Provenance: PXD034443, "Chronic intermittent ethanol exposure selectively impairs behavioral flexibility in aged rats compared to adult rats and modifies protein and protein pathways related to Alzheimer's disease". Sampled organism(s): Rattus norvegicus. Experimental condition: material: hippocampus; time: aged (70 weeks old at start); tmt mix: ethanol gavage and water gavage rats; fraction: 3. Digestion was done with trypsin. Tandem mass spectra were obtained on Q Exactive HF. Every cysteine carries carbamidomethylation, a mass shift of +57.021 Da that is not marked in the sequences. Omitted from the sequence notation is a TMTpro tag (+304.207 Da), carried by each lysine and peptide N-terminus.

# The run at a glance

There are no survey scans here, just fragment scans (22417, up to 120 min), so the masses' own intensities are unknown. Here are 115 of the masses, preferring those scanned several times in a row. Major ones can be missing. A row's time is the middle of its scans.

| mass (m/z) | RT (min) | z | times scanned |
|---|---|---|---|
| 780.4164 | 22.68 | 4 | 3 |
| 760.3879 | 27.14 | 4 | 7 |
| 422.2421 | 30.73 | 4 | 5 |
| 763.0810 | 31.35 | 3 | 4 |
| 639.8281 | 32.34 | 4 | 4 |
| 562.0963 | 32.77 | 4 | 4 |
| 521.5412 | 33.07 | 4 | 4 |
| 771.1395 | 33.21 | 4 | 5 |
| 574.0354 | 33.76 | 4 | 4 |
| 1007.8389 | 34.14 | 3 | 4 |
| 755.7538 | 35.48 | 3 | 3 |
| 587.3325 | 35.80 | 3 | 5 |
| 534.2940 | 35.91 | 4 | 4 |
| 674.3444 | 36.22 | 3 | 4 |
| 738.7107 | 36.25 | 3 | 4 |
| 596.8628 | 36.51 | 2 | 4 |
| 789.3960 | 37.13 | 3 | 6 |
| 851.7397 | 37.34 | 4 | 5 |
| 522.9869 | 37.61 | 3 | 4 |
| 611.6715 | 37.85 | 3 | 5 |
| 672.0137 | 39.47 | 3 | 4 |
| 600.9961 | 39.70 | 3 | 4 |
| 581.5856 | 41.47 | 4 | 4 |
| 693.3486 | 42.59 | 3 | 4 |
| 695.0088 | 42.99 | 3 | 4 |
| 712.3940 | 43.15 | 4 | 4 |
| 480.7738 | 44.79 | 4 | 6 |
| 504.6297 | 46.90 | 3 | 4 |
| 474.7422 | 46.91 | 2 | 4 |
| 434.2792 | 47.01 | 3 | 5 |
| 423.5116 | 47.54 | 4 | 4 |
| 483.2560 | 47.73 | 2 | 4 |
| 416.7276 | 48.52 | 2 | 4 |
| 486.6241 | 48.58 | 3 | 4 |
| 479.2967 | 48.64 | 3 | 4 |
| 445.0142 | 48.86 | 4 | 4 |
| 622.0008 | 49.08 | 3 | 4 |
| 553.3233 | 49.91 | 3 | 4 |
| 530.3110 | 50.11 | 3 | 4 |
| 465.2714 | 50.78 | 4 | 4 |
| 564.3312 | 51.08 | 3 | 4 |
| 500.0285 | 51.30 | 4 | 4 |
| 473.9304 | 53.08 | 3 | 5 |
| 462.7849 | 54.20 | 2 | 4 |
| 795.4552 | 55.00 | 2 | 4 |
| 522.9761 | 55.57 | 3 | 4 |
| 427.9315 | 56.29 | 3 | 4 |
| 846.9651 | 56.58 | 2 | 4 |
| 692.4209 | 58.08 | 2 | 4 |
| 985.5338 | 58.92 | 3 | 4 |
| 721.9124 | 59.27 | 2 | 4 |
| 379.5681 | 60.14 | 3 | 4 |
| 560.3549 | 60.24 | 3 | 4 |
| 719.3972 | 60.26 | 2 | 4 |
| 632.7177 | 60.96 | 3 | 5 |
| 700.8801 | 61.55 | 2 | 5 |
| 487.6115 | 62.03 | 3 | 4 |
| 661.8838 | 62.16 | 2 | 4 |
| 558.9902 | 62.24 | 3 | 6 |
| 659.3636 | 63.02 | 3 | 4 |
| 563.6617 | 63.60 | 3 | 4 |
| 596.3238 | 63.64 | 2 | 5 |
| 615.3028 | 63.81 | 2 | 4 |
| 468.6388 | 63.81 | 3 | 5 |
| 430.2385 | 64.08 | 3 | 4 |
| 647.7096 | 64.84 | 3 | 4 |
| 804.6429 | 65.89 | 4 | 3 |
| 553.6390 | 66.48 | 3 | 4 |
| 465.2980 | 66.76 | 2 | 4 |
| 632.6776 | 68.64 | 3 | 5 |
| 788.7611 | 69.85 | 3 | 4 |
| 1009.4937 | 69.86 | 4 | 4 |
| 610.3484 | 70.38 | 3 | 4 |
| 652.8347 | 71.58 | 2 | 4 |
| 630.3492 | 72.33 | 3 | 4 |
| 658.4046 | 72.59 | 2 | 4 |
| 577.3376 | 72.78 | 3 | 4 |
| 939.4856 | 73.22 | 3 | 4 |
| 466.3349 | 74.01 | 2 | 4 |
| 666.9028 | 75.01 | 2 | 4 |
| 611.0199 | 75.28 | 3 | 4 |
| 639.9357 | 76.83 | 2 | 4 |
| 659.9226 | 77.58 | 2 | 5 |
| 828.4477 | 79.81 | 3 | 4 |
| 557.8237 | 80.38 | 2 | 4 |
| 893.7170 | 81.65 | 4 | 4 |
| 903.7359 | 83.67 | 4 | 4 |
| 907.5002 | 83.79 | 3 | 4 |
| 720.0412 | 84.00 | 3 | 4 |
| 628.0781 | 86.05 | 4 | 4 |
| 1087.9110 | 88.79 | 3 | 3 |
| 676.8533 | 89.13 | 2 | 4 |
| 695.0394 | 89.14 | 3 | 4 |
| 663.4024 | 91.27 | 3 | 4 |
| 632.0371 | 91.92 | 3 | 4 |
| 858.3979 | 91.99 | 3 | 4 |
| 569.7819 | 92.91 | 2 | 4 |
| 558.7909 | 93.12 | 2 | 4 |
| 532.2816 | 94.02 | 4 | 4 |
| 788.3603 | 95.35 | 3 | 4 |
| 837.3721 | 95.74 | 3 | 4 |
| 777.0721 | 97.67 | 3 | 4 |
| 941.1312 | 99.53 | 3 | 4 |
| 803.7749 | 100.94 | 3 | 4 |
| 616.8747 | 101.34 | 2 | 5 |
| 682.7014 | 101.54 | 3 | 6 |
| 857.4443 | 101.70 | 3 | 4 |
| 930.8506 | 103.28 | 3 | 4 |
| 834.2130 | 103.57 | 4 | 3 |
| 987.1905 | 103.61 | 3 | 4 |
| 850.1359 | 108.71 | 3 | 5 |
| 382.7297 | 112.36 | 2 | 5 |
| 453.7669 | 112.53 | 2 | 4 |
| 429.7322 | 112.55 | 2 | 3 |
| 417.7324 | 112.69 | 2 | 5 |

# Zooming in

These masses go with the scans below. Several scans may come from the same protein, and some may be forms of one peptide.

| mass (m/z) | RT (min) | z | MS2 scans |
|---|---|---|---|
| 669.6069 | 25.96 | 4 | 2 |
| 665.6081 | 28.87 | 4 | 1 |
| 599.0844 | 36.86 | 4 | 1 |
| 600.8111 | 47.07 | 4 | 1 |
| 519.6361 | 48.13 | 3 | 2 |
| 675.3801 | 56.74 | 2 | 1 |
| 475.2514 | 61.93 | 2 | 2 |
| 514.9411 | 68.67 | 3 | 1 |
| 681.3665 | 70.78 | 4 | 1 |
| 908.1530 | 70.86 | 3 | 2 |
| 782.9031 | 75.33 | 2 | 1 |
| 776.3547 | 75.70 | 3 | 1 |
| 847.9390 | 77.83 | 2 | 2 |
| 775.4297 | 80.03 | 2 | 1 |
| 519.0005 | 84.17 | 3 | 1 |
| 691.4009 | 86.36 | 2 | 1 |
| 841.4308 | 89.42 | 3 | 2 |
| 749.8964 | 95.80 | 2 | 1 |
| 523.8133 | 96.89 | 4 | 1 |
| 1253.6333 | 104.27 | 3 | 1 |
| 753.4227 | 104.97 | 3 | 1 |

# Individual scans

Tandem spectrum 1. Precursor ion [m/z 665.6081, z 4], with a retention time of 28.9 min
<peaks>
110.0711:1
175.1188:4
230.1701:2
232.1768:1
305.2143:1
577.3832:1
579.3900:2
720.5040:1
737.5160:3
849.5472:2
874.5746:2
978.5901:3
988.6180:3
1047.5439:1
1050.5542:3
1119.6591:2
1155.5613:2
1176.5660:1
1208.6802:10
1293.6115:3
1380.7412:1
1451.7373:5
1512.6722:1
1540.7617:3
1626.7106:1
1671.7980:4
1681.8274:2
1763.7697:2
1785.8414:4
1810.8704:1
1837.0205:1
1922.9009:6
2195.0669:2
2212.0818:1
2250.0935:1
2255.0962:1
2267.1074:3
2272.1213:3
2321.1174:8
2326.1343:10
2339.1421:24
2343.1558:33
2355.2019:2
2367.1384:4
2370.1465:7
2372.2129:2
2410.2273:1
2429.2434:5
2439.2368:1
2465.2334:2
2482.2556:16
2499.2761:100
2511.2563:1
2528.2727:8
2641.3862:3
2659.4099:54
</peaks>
Peptide call: KHNMCGDTEEEKIR
Assignment confidence: near certain, 99%
Close rivals: none
From: Glutathione S-transferase Mu 5 (Gstm5, Q9Z1B2)
Interpreted peaks:
2659.4099,prec
1208.6802,y(7)
1922.9009,y(13)
1451.7373,b(7)
1785.8414,y(12)
175.1188,y(1)
1671.7980,y(11)
1540.7617,y(10)
988.6180,b(3)
978.5901,y(5)
737.5160,b(1)
874.5746,b(2)
1681.8274,b(9)
2372.2129,b(12)
849.5472,y(4)
2355.2019,b(12)-NH3
1119.6591,b(4)
110.0711,imm(H)
1810.8704,b(10)
305.2143,whole tag
720.5040,y(3)

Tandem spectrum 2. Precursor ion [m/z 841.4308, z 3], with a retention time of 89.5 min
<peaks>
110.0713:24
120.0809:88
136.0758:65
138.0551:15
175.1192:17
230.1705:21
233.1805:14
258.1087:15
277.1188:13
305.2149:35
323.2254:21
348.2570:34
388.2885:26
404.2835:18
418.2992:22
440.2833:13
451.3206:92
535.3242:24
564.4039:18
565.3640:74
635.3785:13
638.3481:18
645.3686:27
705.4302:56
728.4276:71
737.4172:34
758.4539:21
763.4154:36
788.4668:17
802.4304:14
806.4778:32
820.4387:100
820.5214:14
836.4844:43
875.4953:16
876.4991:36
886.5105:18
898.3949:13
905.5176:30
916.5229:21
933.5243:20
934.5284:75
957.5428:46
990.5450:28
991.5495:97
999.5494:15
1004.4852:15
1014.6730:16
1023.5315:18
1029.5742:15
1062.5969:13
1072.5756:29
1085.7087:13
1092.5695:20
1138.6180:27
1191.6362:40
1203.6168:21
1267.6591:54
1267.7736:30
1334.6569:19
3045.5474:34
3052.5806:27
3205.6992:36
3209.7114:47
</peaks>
Peptide call: SLEEGLGFEYAM(+15.99)FYNK
Assignment confidence: near certain, 98%
Close rivals: none
From: Acyl-coenzyme A thioesterase THEM4 (Them4, Q566R0)
Interpreted peaks:
820.4387,b(5)
451.3206,y(1)
120.0809,imm(F)
565.3640,y(2)
728.4276,y(3)
136.0758,imm(Y)
763.4154,b(4)
305.2149,whole tag
990.5450,b(7)
933.5243,b(6)
875.4953,y(4)
1029.5742,y(6)-CH4SO
802.4304,b(5)-H2O

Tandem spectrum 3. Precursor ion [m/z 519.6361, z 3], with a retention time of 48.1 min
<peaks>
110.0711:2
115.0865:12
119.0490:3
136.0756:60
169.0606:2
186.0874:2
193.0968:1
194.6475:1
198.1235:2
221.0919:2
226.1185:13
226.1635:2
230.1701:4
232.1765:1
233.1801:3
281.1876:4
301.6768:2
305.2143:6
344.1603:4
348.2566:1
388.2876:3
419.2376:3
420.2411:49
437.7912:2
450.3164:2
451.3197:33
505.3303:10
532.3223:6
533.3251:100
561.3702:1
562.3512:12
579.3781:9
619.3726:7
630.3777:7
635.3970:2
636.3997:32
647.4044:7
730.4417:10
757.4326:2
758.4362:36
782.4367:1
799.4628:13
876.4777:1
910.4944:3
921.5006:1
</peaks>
Peptide call: DLPQYGQK
Assignment confidence: near certain, 99%
Close rivals: none
From: Protein SCAI (Scai, A0A8I6GB80)
Interpreted peaks:
533.3251,b(2)
136.0756,imm(Y)
420.2411,b(1)
758.4362,b(4)
451.3197,y(1)
636.3997,y(3)
226.1185,internal PQ
799.4628,y(4)
562.3512,y(2)-NH3
730.4417,a(4)
505.3303,a(2)
579.3781,y(2)
619.3726,y(3)-NH3
630.3777,b(3)
305.2143,whole tag
910.4944,y(5)-NH3
221.0919,internal YG
186.0874,internal GQ
226.1635,y(1)^2
198.1235,internal PQ-CO
561.3702,y(2)-H2O
921.5006,b(5)
782.4367,y(4)-NH3
193.0968,internal YG-CO

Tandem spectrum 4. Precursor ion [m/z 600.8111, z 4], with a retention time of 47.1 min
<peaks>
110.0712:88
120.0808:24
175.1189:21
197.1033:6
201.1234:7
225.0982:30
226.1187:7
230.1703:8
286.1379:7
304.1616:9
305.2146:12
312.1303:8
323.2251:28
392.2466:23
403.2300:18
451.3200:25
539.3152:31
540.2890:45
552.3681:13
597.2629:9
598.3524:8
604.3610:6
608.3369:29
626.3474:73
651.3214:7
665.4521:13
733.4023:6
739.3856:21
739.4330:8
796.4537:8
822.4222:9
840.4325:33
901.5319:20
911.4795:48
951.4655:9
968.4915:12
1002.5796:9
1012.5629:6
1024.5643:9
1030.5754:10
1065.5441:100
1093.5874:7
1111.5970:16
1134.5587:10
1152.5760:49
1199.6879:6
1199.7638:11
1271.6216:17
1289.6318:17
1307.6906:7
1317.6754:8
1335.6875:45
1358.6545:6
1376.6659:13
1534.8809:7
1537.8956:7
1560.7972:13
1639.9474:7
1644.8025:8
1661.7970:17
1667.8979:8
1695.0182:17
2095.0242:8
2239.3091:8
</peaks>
Peptide call: SFSLGDLSHSPQTAQHVER
Assignment confidence: near certain, 99%
Close rivals: none
From: Coiled-coil domain containing 177 (Ccdc177, D4A8V2)
Interpreted peaks:
1065.5441,y(9)
110.0712,imm(H)
626.3474,b(3)
1152.5760,y(10)
911.4795,b(6)
1335.6875,b(10)
540.2890,y(4)
840.4325,y(7)
539.3152,b(2)
225.0982,internal SH
608.3369,b(3)-H2O
120.0808,imm(F)
392.2466,b(1)
175.1189,y(1)
739.3856,y(6)
403.2300,y(3)
1271.6216,y(11)-H2O
1289.6318,y(11)
1661.7970,y(15)
1111.5970,b(8)
1376.6659,y(12)
1560.7972,b(12)
305.2146,whole tag
968.4915,y(8)
1134.5587,y(10)-H2O
951.4655,y(8)-NH3
822.4222,y(7)-H2O
1024.5643,b(7)
304.1616,y(2)
796.4537,b(5)
312.1303,internal SHS
598.3524,a(3)
739.4330,b(4)
1317.6754,b(10)-H2O
651.3214,y(5)-NH3
1307.6906,a(10)
201.1234,internal SL
226.1187,internal PQ
1093.5874,b(8)-H2O
286.1379,internal LGD
1358.6545,y(12)-H2O
197.1033,internal SH-CO

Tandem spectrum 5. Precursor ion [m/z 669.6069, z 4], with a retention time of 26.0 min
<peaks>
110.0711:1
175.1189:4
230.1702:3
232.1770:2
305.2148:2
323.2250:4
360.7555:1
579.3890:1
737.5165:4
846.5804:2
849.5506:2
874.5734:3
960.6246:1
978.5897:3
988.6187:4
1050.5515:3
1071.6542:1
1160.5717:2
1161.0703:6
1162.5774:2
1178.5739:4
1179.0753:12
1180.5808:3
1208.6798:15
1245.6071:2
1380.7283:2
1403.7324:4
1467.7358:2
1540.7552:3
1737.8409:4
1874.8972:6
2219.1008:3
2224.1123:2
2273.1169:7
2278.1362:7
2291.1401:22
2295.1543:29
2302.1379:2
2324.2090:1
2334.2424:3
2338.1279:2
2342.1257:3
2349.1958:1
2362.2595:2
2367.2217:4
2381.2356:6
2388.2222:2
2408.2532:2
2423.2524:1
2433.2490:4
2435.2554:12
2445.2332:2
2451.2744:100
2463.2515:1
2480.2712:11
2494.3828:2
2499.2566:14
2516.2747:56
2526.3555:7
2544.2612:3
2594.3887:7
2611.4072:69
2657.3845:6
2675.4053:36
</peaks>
Against scan 1, this peptide measures about 16.00 Da heavier. The peaks in common include that scan's b(1), b(2), b(3), y(1), y(4), y(5), y(7) and y(10). Moved by the same mass: that scan's b(7) to 1467.7358, b(12) to 2388.2222.
Peptide call: KHNM(+15.99)CGDTEEEKIR
Assignment confidence: very likely, 90%
Close rivals: none
From: Glutathione S-transferase Mu 5 (Gstm5, Q9Z1B2)
Interpreted peaks:
2675.4053,prec
1208.6798,y(7)
1874.8972,y(13)-CH4SO
175.1189,y(1)
737.5165,b(1)
1403.7324,b(7)-CH4SO
988.6187,b(3)
1737.8409,y(12)-CH4SO
978.5897,y(5)
874.5734,b(2)
1540.7552,y(10)
1467.7358,b(7)
1380.7283,y(9)
305.2148,whole tag
846.5804,a(2)
2388.2222,b(12)
849.5506,y(4)
960.6246,a(3)
110.0711,imm(H)
1071.6542,b(4)-CH4SO
360.7555,y(3)^2
2324.2090,b(12)-CH4SO

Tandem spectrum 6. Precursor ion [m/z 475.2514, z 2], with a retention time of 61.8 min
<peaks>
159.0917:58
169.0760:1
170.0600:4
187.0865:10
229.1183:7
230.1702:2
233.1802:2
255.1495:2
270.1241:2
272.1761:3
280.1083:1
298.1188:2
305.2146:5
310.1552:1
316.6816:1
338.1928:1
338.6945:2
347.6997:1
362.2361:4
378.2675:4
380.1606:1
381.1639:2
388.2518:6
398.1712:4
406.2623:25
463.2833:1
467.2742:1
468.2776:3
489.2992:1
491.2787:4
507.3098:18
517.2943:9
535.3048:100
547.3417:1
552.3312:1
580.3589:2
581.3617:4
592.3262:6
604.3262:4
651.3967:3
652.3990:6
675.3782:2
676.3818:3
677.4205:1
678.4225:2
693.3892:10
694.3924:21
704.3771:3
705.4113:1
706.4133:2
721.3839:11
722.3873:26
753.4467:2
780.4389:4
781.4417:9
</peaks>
Peptide call: no confident match

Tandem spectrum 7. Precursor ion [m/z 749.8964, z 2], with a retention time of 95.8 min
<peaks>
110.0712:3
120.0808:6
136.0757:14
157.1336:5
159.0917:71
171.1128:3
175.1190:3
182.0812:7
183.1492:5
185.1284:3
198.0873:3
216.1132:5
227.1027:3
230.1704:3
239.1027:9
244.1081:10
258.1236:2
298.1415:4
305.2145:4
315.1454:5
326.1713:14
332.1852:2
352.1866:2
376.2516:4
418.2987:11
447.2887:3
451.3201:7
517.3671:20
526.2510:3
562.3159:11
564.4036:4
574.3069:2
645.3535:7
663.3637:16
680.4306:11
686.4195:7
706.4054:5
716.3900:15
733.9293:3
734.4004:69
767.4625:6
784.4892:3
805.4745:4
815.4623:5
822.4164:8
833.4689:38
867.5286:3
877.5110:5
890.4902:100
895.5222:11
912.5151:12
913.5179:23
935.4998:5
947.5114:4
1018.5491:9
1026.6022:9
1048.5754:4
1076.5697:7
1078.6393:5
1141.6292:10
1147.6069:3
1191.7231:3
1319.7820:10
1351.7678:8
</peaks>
Peptide call: AADTAVGWALGY
Assignment confidence: near certain, 99%
Close rivals: none
From: Ectonucleoside triphosphate diphosphohydrolase 2 (Entpd2, O35795)
Interpreted peaks:
890.4902,b(7)
159.0917,imm(W)
734.4004,b(5)
833.4689,b(6)
663.3637,b(4)
716.3900,b(5)-H2O
136.0757,imm(Y)
562.3159,b(3)
244.1081,internal GW
239.1027,y(2)
1076.5697,b(8)
645.3535,b(4)-H2O
182.0812,y(1)
216.1132,internal GW-CO
157.1336,internal AL-CO
815.4623,b(6)-H2O
315.1454,internal GWA
706.4054,a(5)
1048.5754,a(8)
376.2516,b(1)
305.2145,whole tag
805.4745,a(6)
171.1128,internal AV
185.1284,internal AL
447.2887,b(2)
1147.6069,b(9)
352.1866,y(3)
258.1236,internal WA

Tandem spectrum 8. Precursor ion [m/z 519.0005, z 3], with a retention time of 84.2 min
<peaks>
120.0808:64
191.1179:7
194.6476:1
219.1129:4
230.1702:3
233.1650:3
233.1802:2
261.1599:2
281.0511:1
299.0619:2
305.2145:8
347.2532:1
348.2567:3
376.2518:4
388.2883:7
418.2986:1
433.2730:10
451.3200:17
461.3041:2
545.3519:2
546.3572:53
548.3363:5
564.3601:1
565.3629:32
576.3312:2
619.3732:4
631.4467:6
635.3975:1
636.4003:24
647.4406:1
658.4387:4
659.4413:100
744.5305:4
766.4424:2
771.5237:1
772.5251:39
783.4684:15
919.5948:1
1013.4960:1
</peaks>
Peptide call: AGLLIFANK
Assignment confidence: near certain, 98%
Close rivals: none
From: ADP-ribosylation factor-like protein 5A (Arl5a, P51646)
Interpreted peaks:
659.4413,b(4)
120.0808,imm(F)
546.3572,b(3)
772.5251,b(5)
565.3629,y(2)
636.4003,y(3)
451.3200,y(1)
783.4684,y(4)
433.2730,b(2)
305.2145,whole tag
191.1179,internal FA-CO
631.4467,a(4)
548.3363,y(2)-NH3
619.3732,y(3)-NH3
219.1129,internal FA
376.2518,b(1)
744.5305,a(5)
348.2567,a(1)
233.1650,internal IF-CO
766.4424,y(4)-NH3
261.1599,internal IF
919.5948,b(6)

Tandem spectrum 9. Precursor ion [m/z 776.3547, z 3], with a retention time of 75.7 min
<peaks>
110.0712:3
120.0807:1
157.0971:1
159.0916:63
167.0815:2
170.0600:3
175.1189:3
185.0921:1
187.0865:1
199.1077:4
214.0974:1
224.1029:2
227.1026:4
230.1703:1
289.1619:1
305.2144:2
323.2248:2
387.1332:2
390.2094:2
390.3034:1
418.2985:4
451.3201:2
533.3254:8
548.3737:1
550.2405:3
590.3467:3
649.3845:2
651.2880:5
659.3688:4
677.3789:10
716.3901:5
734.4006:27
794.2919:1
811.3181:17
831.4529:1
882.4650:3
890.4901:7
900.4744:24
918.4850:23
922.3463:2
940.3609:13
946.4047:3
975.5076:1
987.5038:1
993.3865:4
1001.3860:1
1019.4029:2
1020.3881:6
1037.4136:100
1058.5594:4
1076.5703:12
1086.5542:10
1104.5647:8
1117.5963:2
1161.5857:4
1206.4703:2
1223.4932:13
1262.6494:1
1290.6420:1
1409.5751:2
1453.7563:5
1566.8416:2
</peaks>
Peptide call: LN(+0.98)GSGPSWWPECTCTNR
Assignment confidence: near certain, 99%
Close rivals: none
From: Disks large homolog 3 (Dlg3, Q62936)
Interpreted peaks:
1037.4136,y(8)
159.0916,imm(W)
734.4006,b(5)
900.4744,b(7)-H2O
918.4850,b(7)
811.3181,y(6)
940.3609,y(7)
1223.4932,y(9)
1076.5703,a(8)
1086.5542,b(8)-H2O
677.3789,b(4)
533.3254,b(2)
1104.5647,b(8)
890.4901,a(7)
1020.3881,y(8)-NH3
716.3901,b(5)-H2O
651.2880,y(5)
418.2985,b(1)
227.1026,internal PE
199.1077,internal PE-CO
659.3688,b(4)-H2O
590.3467,b(3)
175.1189,y(1)
550.2405,y(4)
1019.4029,y(8)-H2O
387.1332,internal PEC
649.3845,a(4)
922.3463,y(7)-H2O
305.2144,whole tag
167.0815,internal PS-H2O
390.2094,y(3)
1206.4703,y(9)-NH3
1409.5751,y(10)
1262.6494,a(9)
157.0971,internal PS-CO
831.4529,b(6)
794.2919,y(6)-NH3
289.1619,y(2)
390.3034,a(1)
1290.6420,b(9)
185.0921,internal PS

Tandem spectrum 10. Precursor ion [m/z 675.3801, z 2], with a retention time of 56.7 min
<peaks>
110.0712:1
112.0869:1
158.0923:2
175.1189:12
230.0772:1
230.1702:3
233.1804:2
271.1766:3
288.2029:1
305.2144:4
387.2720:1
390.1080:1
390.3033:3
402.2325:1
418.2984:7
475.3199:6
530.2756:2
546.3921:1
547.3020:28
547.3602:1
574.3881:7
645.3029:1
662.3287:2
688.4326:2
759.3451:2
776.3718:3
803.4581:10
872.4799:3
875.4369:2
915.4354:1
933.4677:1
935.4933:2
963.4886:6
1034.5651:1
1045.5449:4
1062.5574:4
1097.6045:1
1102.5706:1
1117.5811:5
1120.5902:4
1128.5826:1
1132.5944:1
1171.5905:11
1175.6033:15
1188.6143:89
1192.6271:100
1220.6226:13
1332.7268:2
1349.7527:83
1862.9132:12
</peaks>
Peptide call: LGVNDCVLR
Assignment confidence: near certain, 99%
Close rivals: none
From: Disks large homolog 3 (Dlg3, Q62936)
Interpreted peaks:
1349.7527,prec
547.3020,y(4)
175.1189,y(1)
803.4581,b(5)
418.2984,b(1)
574.3881,b(3)
963.4886,b(6)
475.3199,b(2)
1062.5574,b(7)
305.2144,whole tag
271.1766,y(2)-NH3
390.3033,a(1)
776.3718,y(6)
759.3451,y(6)-NH3
688.4326,b(4)
875.4369,y(7)
662.3287,y(5)
530.2756,y(4)-NH3
158.0923,y(1)-NH3
935.4933,a(6)
1034.5651,a(7)
546.3921,a(3)
645.3029,y(5)-NH3
288.2029,y(2)
915.4354,y(8)-NH3
390.1080,internal NDC
387.2720,y(3)
112.0869,imm(R-NH3)

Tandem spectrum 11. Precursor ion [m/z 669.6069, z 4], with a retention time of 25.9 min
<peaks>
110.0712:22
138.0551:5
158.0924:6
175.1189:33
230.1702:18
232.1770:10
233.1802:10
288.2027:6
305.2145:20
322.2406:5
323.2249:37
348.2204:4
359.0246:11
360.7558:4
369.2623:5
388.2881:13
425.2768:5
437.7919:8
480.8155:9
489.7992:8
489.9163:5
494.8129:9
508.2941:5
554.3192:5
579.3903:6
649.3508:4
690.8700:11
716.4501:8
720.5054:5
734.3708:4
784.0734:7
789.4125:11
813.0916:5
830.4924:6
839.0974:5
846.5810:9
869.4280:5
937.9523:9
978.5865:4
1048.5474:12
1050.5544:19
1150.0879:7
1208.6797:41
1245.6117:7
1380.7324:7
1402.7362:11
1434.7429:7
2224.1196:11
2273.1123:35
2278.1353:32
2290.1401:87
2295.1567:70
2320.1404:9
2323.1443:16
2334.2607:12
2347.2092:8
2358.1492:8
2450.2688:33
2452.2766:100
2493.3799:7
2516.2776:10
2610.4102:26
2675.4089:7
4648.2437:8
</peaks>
Same precursor as scan 5 and at about the same time. Shared peaks include that scan's y(1), y(3)^2, y(5), y(7) and y(9).
Peptide call: KHNM(+15.99)CGDTEEEKIR
Assignment confidence: near certain, 99%
Close rivals: none
From: Glutathione S-transferase Mu 5 (Gstm5, Q9Z1B2)
Interpreted peaks:
1208.6797,y(7)
175.1189,y(1)
110.0712,imm(H)
305.2145,whole tag
690.8700,y(9)^2
846.5810,a(2)
494.8129,b(3)^2
437.7919,b(2)^2
489.7992,y(5)^2
2675.4089,prec
1380.7324,y(9)
158.0924,y(1)-NH3
288.2027,y(2)
554.3192,y(6)^2
720.5054,y(3)
489.9163,b(7)^3
369.2623,b(1)^2
425.2768,y(4)^2
734.3708,b(7)^2
360.7558,y(3)^2
978.5865,y(5)

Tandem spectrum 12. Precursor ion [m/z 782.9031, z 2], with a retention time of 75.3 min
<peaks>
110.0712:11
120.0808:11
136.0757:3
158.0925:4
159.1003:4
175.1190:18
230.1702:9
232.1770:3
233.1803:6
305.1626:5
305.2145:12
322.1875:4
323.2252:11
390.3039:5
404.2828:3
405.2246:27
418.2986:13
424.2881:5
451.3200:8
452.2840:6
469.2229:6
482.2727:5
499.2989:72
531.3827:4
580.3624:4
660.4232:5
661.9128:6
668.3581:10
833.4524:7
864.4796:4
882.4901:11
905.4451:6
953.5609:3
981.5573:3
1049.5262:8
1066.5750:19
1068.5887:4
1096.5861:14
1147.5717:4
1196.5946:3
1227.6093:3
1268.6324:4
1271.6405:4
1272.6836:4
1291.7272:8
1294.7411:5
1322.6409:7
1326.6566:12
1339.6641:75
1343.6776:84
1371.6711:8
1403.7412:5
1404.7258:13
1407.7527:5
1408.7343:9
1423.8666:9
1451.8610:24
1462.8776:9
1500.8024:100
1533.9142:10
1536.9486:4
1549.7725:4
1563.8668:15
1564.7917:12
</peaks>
Peptide call: FSELTVDM(+15.99)FR
Assignment confidence: very likely, 90%
Close rivals: none
From: Protein SCAI (Scai, A0A8I6GB80)
Interpreted peaks:
405.2246,y(3)-CH4SO
175.1190,y(1)
1096.5861,b(7)
1564.7917,prec
305.2145,whole tag
882.4901,b(5)
120.0808,imm(F)
668.3581,b(3)
1049.5262,y(9)-CH4SO
833.4524,y(7)-CH4SO
452.2840,b(1)
469.2229,y(3)
305.1626,y(2)-NH3
424.2881,a(1)
1068.5887,a(7)
158.0925,y(1)-NH3
864.4796,b(5)-H2O
322.1875,y(2)
953.5609,a(6)
981.5573,b(6)
Probable second peptide in the scan: LLESGFDPNIR, 2+, precursor 782.94. Ions: y(4) 499.2989, b(2) 531.3827, b(3) 660.4232, y(8) 905.4451, b(7) 1066.5750, y(10) 1147.5717

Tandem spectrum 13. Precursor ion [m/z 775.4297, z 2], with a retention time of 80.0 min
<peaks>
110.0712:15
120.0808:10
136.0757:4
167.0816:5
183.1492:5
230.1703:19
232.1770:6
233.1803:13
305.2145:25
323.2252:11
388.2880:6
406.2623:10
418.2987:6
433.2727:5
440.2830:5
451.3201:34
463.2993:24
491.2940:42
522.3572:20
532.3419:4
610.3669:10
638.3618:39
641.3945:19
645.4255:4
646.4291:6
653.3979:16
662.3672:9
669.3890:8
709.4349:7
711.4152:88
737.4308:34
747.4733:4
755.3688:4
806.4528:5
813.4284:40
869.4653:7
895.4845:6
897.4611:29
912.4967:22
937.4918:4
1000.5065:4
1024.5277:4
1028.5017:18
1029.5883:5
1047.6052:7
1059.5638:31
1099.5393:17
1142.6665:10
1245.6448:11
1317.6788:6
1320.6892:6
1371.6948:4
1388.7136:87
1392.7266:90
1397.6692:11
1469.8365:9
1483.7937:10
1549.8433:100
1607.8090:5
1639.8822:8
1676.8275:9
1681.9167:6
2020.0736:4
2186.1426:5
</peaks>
Peptide call: WFVCMAK
Assignment confidence: near certain, 99%
Close rivals: none
From: Phosphatidylinositol 3,4,5-trisphosphate-dependent Rac exchanger 1 protein (Prex1, A0A8I6GLR6)
Interpreted peaks:
1549.8433,prec
491.2940,b(1)
813.4284,y(4)
638.3618,b(2)
451.3201,y(1)
737.4308,b(3)
1059.5638,y(6)
897.4611,b(4)
305.2145,whole tag
463.2993,a(1)
912.4967,y(5)
522.3572,y(2)
1028.5017,b(5)
1099.5393,b(6)
653.3979,y(3)
120.0808,imm(F)
610.3669,a(2)
869.4653,a(4)
709.4349,a(3)
1000.5065,a(5)

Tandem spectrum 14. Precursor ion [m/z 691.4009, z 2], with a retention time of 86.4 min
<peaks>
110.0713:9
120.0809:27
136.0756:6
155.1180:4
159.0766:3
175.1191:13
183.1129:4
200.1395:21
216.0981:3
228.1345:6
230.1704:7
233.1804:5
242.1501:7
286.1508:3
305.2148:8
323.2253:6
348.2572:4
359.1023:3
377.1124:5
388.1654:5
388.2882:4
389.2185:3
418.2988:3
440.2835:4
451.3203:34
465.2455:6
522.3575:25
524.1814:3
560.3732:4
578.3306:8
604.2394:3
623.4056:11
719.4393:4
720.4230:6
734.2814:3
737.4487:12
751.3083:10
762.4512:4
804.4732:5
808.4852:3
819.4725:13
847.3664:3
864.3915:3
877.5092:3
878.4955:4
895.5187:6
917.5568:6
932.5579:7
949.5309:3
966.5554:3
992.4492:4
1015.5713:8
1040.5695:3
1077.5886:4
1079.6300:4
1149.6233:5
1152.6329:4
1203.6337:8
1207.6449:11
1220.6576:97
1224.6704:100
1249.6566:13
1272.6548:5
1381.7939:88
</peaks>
Peptide call: CLLAGLFQR
Assignment confidence: very likely, 90%
Close rivals: none
From: Lysophosphatidic acid phosphatase type 6 (Acp6, F6Q1U6)
Interpreted peaks:
1381.7939,prec
120.0809,imm(F)
819.4725,b(5)
175.1191,y(1)
305.2148,whole tag
578.3306,b(2)
932.5579,b(6)
917.5568,y(8)
465.2455,b(1)
804.4732,y(7)
762.4512,b(4)
1079.6300,b(7)
286.1508,y(2)-NH3

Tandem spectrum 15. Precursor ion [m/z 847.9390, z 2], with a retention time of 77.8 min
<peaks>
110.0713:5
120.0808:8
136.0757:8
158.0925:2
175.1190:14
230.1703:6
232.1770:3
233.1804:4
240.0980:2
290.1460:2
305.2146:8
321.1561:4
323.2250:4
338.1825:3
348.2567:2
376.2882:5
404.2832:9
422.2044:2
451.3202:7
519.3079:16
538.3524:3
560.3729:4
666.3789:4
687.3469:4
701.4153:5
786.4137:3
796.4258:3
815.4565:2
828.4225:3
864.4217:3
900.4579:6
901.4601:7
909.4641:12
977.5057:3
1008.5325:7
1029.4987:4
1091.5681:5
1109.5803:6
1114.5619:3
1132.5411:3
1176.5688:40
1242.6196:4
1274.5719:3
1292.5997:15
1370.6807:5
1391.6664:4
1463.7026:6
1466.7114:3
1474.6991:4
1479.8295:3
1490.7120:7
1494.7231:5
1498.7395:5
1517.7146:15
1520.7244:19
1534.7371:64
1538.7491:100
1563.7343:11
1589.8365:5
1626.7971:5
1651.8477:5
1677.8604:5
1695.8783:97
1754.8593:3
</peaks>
Peptide call: VDFENVTFTYR
Assignment confidence: near certain, 99%
Close rivals: none
From: ABC-type oligopeptide transporter ABCB9 (Abcb9, Q9QYJ4)
Interpreted peaks:
1176.5688,y(9)
519.3079,b(2)
175.1190,y(1)
909.4641,b(5)
404.2832,b(1)
120.0808,imm(F)
136.0757,imm(Y)
305.2146,whole tag
1008.5325,b(6)
1109.5803,b(7)
900.4579,y(7)
376.2882,a(1)
1091.5681,b(7)-H2O
666.3789,b(3)
1029.4987,y(8)
687.3469,y(5)
321.1561,y(2)-NH3
1274.5719,y(10)-NH3
786.4137,y(6)
338.1825,y(2)
422.2044,y(3)-NH3
158.0925,y(1)-NH3

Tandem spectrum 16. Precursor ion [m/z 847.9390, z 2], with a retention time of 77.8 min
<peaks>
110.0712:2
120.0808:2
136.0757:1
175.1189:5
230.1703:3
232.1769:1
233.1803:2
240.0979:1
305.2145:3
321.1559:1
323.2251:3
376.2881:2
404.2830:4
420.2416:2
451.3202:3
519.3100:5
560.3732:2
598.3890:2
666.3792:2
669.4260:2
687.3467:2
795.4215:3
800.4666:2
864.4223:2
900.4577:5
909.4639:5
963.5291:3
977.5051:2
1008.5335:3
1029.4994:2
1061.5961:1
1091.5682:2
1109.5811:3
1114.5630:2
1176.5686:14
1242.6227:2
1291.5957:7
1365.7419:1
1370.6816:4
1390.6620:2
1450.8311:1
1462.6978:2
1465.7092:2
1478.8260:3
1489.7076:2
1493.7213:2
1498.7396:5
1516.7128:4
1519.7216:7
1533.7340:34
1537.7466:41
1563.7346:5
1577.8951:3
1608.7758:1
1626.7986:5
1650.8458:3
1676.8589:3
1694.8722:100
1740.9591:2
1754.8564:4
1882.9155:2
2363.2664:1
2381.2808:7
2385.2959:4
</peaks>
Same precursor as scan 15 and at about the same time. Recurring here: that scan's b(5), b(6), b(7), y(1), y(5), y(7), y(8) and y(9).
Peptide call: VDFENVTFTYR
Assignment confidence: near certain, 99%
Close rivals: none
From: ABC-type oligopeptide transporter ABCB9 (Abcb9, Q9QYJ4)
Interpreted peaks:
1694.8722,prec
1176.5686,y(9)
1291.5957,y(10)
519.3100,b(2)
175.1189,y(1)
900.4577,y(7)
909.4639,b(5)
404.2830,b(1)
1008.5335,b(6)
305.2145,whole tag
795.4215,b(4)
1109.5811,b(7)
1091.5682,b(7)-H2O
120.0808,imm(F)
376.2881,a(1)
687.3467,y(5)
666.3792,b(3)
1029.4994,y(8)
136.0757,imm(Y)
321.1559,y(2)-NH3

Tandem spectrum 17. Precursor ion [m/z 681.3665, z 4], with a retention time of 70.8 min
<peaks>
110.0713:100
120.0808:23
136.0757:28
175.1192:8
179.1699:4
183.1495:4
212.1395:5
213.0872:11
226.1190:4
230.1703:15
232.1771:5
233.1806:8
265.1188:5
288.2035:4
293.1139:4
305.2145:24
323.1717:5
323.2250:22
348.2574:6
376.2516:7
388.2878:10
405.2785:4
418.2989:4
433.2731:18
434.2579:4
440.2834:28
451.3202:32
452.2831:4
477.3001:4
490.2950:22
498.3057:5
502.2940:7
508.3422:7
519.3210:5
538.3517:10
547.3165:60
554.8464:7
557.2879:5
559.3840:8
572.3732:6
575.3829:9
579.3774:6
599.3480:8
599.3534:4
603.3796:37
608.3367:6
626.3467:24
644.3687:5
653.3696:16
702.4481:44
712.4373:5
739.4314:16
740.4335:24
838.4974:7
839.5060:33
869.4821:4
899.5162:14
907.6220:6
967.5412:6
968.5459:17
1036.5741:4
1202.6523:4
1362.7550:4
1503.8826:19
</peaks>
Peptide call: QNPPQALQEFQTHFVDSK
Assignment confidence: near certain, 99%
Close rivals: none
From: Acyl-coenzyme A thioesterase THEM4 (Them4, Q566R0)
Interpreted peaks:
110.0713,imm(H)
547.3165,b(2)
451.3202,y(1)
305.2145,whole tag
120.0808,imm(F)
433.2731,b(1)
899.5162,y(5)
538.3517,y(2)
323.1717,internal PPQ
644.3687,b(3)
519.3210,a(2)
557.2879,y(11)^3
1036.5741,y(6)
405.2785,a(1)
869.4821,b(5)

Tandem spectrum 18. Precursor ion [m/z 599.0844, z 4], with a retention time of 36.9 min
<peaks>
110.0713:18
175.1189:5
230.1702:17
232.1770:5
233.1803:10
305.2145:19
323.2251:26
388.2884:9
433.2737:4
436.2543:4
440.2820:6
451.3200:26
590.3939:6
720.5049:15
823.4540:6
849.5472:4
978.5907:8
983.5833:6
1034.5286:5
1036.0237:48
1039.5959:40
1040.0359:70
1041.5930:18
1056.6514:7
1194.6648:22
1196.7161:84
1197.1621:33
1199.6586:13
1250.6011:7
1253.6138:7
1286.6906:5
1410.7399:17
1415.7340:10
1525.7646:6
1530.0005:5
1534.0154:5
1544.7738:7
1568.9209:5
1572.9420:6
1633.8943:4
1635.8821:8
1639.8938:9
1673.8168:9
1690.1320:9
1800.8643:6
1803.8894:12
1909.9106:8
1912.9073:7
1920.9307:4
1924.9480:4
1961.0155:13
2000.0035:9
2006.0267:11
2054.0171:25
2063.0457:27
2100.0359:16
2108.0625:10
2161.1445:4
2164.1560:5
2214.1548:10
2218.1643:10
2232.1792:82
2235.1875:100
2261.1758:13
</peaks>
Peptide call: no peptide assigned

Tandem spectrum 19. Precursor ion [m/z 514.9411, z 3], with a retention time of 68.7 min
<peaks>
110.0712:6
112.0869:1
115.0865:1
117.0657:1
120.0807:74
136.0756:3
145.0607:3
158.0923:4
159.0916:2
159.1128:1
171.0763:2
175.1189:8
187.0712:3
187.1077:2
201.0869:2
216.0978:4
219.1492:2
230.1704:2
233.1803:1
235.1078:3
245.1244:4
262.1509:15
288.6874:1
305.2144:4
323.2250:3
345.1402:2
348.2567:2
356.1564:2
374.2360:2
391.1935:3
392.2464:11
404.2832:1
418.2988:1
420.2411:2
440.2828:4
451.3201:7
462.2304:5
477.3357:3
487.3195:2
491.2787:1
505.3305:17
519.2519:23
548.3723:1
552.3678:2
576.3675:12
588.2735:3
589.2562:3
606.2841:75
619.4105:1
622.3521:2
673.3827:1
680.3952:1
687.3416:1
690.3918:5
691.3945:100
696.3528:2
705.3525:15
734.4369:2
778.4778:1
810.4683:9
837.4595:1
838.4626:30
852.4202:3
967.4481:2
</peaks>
Peptide call: SIADFVSGAESR
Assignment confidence: near certain, 99%
Close rivals: none
From: Noelin-3 (Olfm3, P63057)
Interpreted peaks:
691.3945,b(4)
606.2841,y(6)
120.0807,imm(F)
838.4626,b(5)
519.2519,y(5)
505.3305,b(2)
262.1509,y(2)
705.3525,y(7)
576.3675,b(3)
392.2464,b(1)
810.4683,a(5)
175.1189,y(1)
462.2304,y(4)
245.1244,y(2)-NH3
305.2144,whole tag
216.0978,internal SGA
158.0923,y(1)-NH3
391.1935,y(3)
588.2735,y(6)-H2O
187.0712,internal AD
145.0607,internal SG
852.4202,y(8)
477.3357,a(2)
589.2562,y(6)-NH3
487.3195,b(2)-H2O
345.1402,internal SGAE
967.4481,y(9)
187.1077,internal VS
201.0869,internal AE
117.0657,internal SG-CO
548.3723,a(3)
159.1128,internal VS-CO
112.0869,imm(R-NH3)
687.3416,y(7)-H2O
673.3827,b(4)-H2O

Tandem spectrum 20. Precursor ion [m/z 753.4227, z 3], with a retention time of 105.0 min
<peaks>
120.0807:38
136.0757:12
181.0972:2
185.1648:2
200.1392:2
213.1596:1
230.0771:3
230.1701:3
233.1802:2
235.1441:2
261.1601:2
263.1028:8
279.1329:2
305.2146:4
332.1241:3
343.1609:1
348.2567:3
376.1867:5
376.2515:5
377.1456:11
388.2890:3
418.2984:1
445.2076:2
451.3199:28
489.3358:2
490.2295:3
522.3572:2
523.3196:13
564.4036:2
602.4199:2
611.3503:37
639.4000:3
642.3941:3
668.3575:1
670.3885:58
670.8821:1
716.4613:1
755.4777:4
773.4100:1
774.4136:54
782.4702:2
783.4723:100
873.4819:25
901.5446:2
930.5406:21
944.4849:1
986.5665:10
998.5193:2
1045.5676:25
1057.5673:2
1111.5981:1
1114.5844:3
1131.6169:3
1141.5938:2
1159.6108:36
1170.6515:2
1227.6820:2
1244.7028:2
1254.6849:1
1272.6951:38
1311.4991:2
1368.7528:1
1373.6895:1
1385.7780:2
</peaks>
Peptide call: AFFLFDNLLVYCK
Assignment confidence: near certain, 99%
Close rivals: none
From: Phosphatidylinositol 3,4,5-trisphosphate-dependent Rac exchanger 1 protein (Prex1, A0A8I6GLR6)
Interpreted peaks:
783.4723,b(4)
670.3885,b(3)
774.4136,y(3)
1272.6951,b(8)
120.0807,imm(F)
611.3503,y(2)
1159.6108,b(7)
451.3199,y(1)
1045.5676,b(6)
873.4819,y(4)
930.5406,b(5)
523.3196,b(2)
136.0757,imm(Y)
377.1456,internal FDN
986.5665,y(5)
263.1028,internal FD
376.2515,b(1)
376.1867,internal LFD
305.2146,whole tag
755.4777,a(4)
490.2295,internal LFDN
230.0771,internal DN
348.2567,a(1)
642.3941,a(3)
1131.6169,a(7)
185.1648,internal LV-CO
261.1601,internal FL
1385.7780,b(9)
1141.5938,b(7)-H2O
1244.7028,a(8)
1368.7528,b(9)-NH3
1254.6849,b(8)-H2O
343.1609,internal DNL
213.1596,internal LV

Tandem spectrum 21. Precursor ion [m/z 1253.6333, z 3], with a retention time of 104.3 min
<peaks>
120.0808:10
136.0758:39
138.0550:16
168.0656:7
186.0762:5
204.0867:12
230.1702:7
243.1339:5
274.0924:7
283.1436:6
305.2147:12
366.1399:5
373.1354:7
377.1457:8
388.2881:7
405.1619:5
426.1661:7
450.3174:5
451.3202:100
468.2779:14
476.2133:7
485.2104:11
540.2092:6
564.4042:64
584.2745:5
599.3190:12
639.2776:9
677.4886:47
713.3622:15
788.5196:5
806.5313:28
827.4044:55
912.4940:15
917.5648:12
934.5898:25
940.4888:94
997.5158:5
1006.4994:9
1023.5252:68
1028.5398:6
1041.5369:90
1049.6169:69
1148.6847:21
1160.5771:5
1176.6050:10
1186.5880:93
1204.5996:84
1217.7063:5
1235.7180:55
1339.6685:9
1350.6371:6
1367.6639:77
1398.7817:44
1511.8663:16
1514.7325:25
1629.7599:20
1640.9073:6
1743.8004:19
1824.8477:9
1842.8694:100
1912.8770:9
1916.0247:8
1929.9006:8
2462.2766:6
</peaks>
Peptide call: YMNNITYYFDNVSSTEIYSVDQELLK as its M+1 isotope
Assignment confidence: near certain, 99%
Close rivals: none
From: La ribonucleoprotein 1, translational regulator (Larp1, A0A8I6GJC3)
Interpreted peaks:
1842.8694,b(12)
451.3202,y(1)
940.4888,b(5)
1186.5880,b(7)-H2O
1041.5369,b(6)
1204.5996,b(7)
1367.6639,b(8)
1049.6169,y(6)
1023.5252,b(6)-H2O
564.4042,y(2)
827.4044,b(4)
1235.7180,y(8)
677.4886,y(3)
1398.7817,y(9)
136.0758,imm(Y)
806.5313,y(4)
1514.7325,b(9)
934.5898,y(5)
1148.6847,y(7)
1629.7599,b(10)
1743.8004,b(11)
1511.8663,y(10)
912.4940,a(5)
713.3622,b(3)
468.2779,b(1)
917.5648,y(5)-NH3
599.3190,b(2)
305.2147,whole tag
120.0808,imm(F)
1176.6050,a(7)
1912.8770,b(13)-NH3
1339.6685,a(8)
1824.8477,b(12)-H2O
1916.0247,y(14)
377.1457,internal FDN
1929.9006,b(13)
426.1661,internal YFD
373.1354,internal DQE
476.2133,internal FDNV
540.2092,internal YFDN
1350.6371,b(8)-NH3
1640.9073,y(11)
1217.7063,y(8)-H2O
788.5196,y(4)-H2O
243.1339,internal EI
405.1619,internal SSTE

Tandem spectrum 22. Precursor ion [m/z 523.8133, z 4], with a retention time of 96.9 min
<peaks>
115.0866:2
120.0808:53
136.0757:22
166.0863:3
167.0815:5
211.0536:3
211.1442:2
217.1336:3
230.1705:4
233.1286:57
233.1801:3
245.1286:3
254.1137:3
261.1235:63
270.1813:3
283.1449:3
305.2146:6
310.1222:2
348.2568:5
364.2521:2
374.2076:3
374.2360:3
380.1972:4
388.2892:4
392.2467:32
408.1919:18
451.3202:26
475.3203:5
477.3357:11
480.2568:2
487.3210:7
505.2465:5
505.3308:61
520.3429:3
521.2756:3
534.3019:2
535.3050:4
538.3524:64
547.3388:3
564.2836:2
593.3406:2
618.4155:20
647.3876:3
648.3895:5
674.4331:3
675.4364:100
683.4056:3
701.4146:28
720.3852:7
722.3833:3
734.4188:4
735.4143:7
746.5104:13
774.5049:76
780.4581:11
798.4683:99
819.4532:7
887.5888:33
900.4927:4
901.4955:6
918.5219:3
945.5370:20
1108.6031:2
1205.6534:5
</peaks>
Peptide call: SIIGVIPYFPYSK
Assignment confidence: near certain, 99%
Close rivals: none
From: Phosphoribosyl pyrophosphate synthase-associated protein 2 (Prpsap2, O08618)
Interpreted peaks:
675.4364,b(4)
798.4683,y(4)
774.5049,b(5)
538.3524,y(2)
261.1235,internal PY
505.3308,b(2)
233.1286,internal PY-CO
120.0808,imm(F)
887.5888,b(6)
392.2467,b(1)
701.4146,y(3)
451.3202,y(1)
136.0757,imm(Y)
618.4155,b(3)
945.5370,y(5)
408.1919,internal PYF
746.5104,a(5)
780.4581,y(4)-H2O
477.3357,a(2)
487.3210,b(2)-H2O
305.2146,whole tag
1205.6534,y(7)
505.2465,internal PYFP
245.1286,internal FP
683.4056,y(3)-H2O
270.1813,internal IGV
217.1336,internal FP-CO
520.3429,y(2)-H2O
374.2076,internal IPY
521.2756,internal IPYF
364.2521,a(1)
211.1442,internal IP
1108.6031,y(6)

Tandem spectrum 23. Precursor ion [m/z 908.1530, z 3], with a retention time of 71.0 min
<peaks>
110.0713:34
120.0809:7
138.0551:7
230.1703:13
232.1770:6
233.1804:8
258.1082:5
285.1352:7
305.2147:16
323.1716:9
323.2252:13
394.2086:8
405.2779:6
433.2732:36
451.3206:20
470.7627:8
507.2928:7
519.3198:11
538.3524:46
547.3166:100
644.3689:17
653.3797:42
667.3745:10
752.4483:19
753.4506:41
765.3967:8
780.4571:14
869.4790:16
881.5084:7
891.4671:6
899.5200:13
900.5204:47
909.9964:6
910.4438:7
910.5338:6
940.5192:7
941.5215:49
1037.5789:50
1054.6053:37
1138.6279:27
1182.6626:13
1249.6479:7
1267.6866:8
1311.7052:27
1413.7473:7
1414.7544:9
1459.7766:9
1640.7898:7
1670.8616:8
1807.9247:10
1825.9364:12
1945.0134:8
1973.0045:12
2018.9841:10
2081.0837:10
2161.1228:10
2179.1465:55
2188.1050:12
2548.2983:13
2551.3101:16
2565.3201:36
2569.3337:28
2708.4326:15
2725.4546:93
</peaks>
The same neutral mass as scan 17, in a different charge state and at about the same time. Shared peaks include scan 17's b(1), b(2), b(3), b(5), y(1), y(2) and y(5).
Peptide call: QNPPQALQEFQTHFVDSK
Assignment confidence: near certain, 98%
Close rivals: none
From: Acyl-coenzyme A thioesterase THEM4 (Them4, Q566R0)
Interpreted peaks:
547.3166,b(2)
538.3524,y(2)
653.3797,y(3)
433.2732,b(1)
110.0713,imm(H)
451.3206,y(1)
752.4483,y(4)
644.3689,b(3)
305.2147,whole tag
869.4790,b(5)
899.5200,y(5)
519.3198,a(2)
323.1716,internal PPQ
394.2086,internal PPQA
120.0809,imm(F)
940.5192,b(6)
507.2928,internal PPQAL
881.5084,y(5)-H2O
405.2779,a(1)

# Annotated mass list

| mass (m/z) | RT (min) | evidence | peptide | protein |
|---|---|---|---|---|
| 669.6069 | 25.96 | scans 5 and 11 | KHNM(+15.99)CGDTEEEKIR | Gstm5 |
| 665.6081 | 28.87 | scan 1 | KHNMCGDTEEEKIR | Gstm5 |
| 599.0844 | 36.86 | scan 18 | not assigned | - |
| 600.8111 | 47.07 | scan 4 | SFSLGDLSHSPQTAQHVER | Ccdc177 |
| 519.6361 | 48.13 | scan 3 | DLPQYGQK | Scai |
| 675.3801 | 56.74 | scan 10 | LGVNDCVLR | Dlg3 |
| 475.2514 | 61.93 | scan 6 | not assigned | - |
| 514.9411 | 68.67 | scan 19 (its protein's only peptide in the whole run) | SIADFVSGAESR | Olfm3 (rests on one peptide) |
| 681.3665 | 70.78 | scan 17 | QNPPQALQEFQTHFVDSK | Them4 |
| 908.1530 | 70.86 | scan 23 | QNPPQALQEFQTHFVDSK | Them4 |
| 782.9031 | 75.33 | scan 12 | FSELTVDM(+15.99)FR | Scai |
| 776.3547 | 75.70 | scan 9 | LN(+0.98)GSGPSWWPECTCTNR | Dlg3 |
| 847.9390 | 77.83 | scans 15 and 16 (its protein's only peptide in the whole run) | VDFENVTFTYR | Abcb9 (rests on one peptide) |
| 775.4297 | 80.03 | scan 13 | WFVCMAK | Prex1 |
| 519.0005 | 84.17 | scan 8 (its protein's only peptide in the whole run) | AGLLIFANK | Arl5a (rests on one peptide) |
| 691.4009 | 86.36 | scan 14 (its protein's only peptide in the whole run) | CLLAGLFQR | Acp6 (rests on one peptide) |
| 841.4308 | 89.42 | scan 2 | SLEEGLGFEYAM(+15.99)FYNK | Them4 |
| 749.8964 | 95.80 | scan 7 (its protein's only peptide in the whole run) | AADTAVGWALGY | Entpd2 (rests on one peptide) |
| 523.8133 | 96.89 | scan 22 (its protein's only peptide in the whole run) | SIIGVIPYFPYSK | Prpsap2 (rests on one peptide) |
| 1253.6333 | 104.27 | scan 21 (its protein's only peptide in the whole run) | YMNNITYYFDNVSSTEIYSVDQELLK as its M+1 isotope | Larp1 (rests on one peptide) |
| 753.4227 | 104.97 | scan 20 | AFFLFDNLLVYCK | Prex1 |

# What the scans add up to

- Scans 2, 17 and 23: 2 peptides of Acyl-coenzyme A thioesterase THEM4 (Them4, Q566R0). These scans cover residues 72-89 and 105-120 of its 230 residues.
- Scans 3 and 12: 2 peptides of Protein SCAI (Scai, A0A8I6GB80). These scans cover residues 79-86 and 291-300 of its 607 residues.
- Scans 9 and 10: 2 peptides of Disks large homolog 3 (Dlg3, Q62936). These scans cover residues 98-114 and 195-203 of its 849 residues.
- Scans 13 and 20: 2 peptides of Phosphatidylinositol 3,4,5-trisphosphate-dependent Rac exchanger 1 protein (Prex1, A0A8I6GLR6). These scans cover residues 285-297 and 364-370 of its 1646 residues.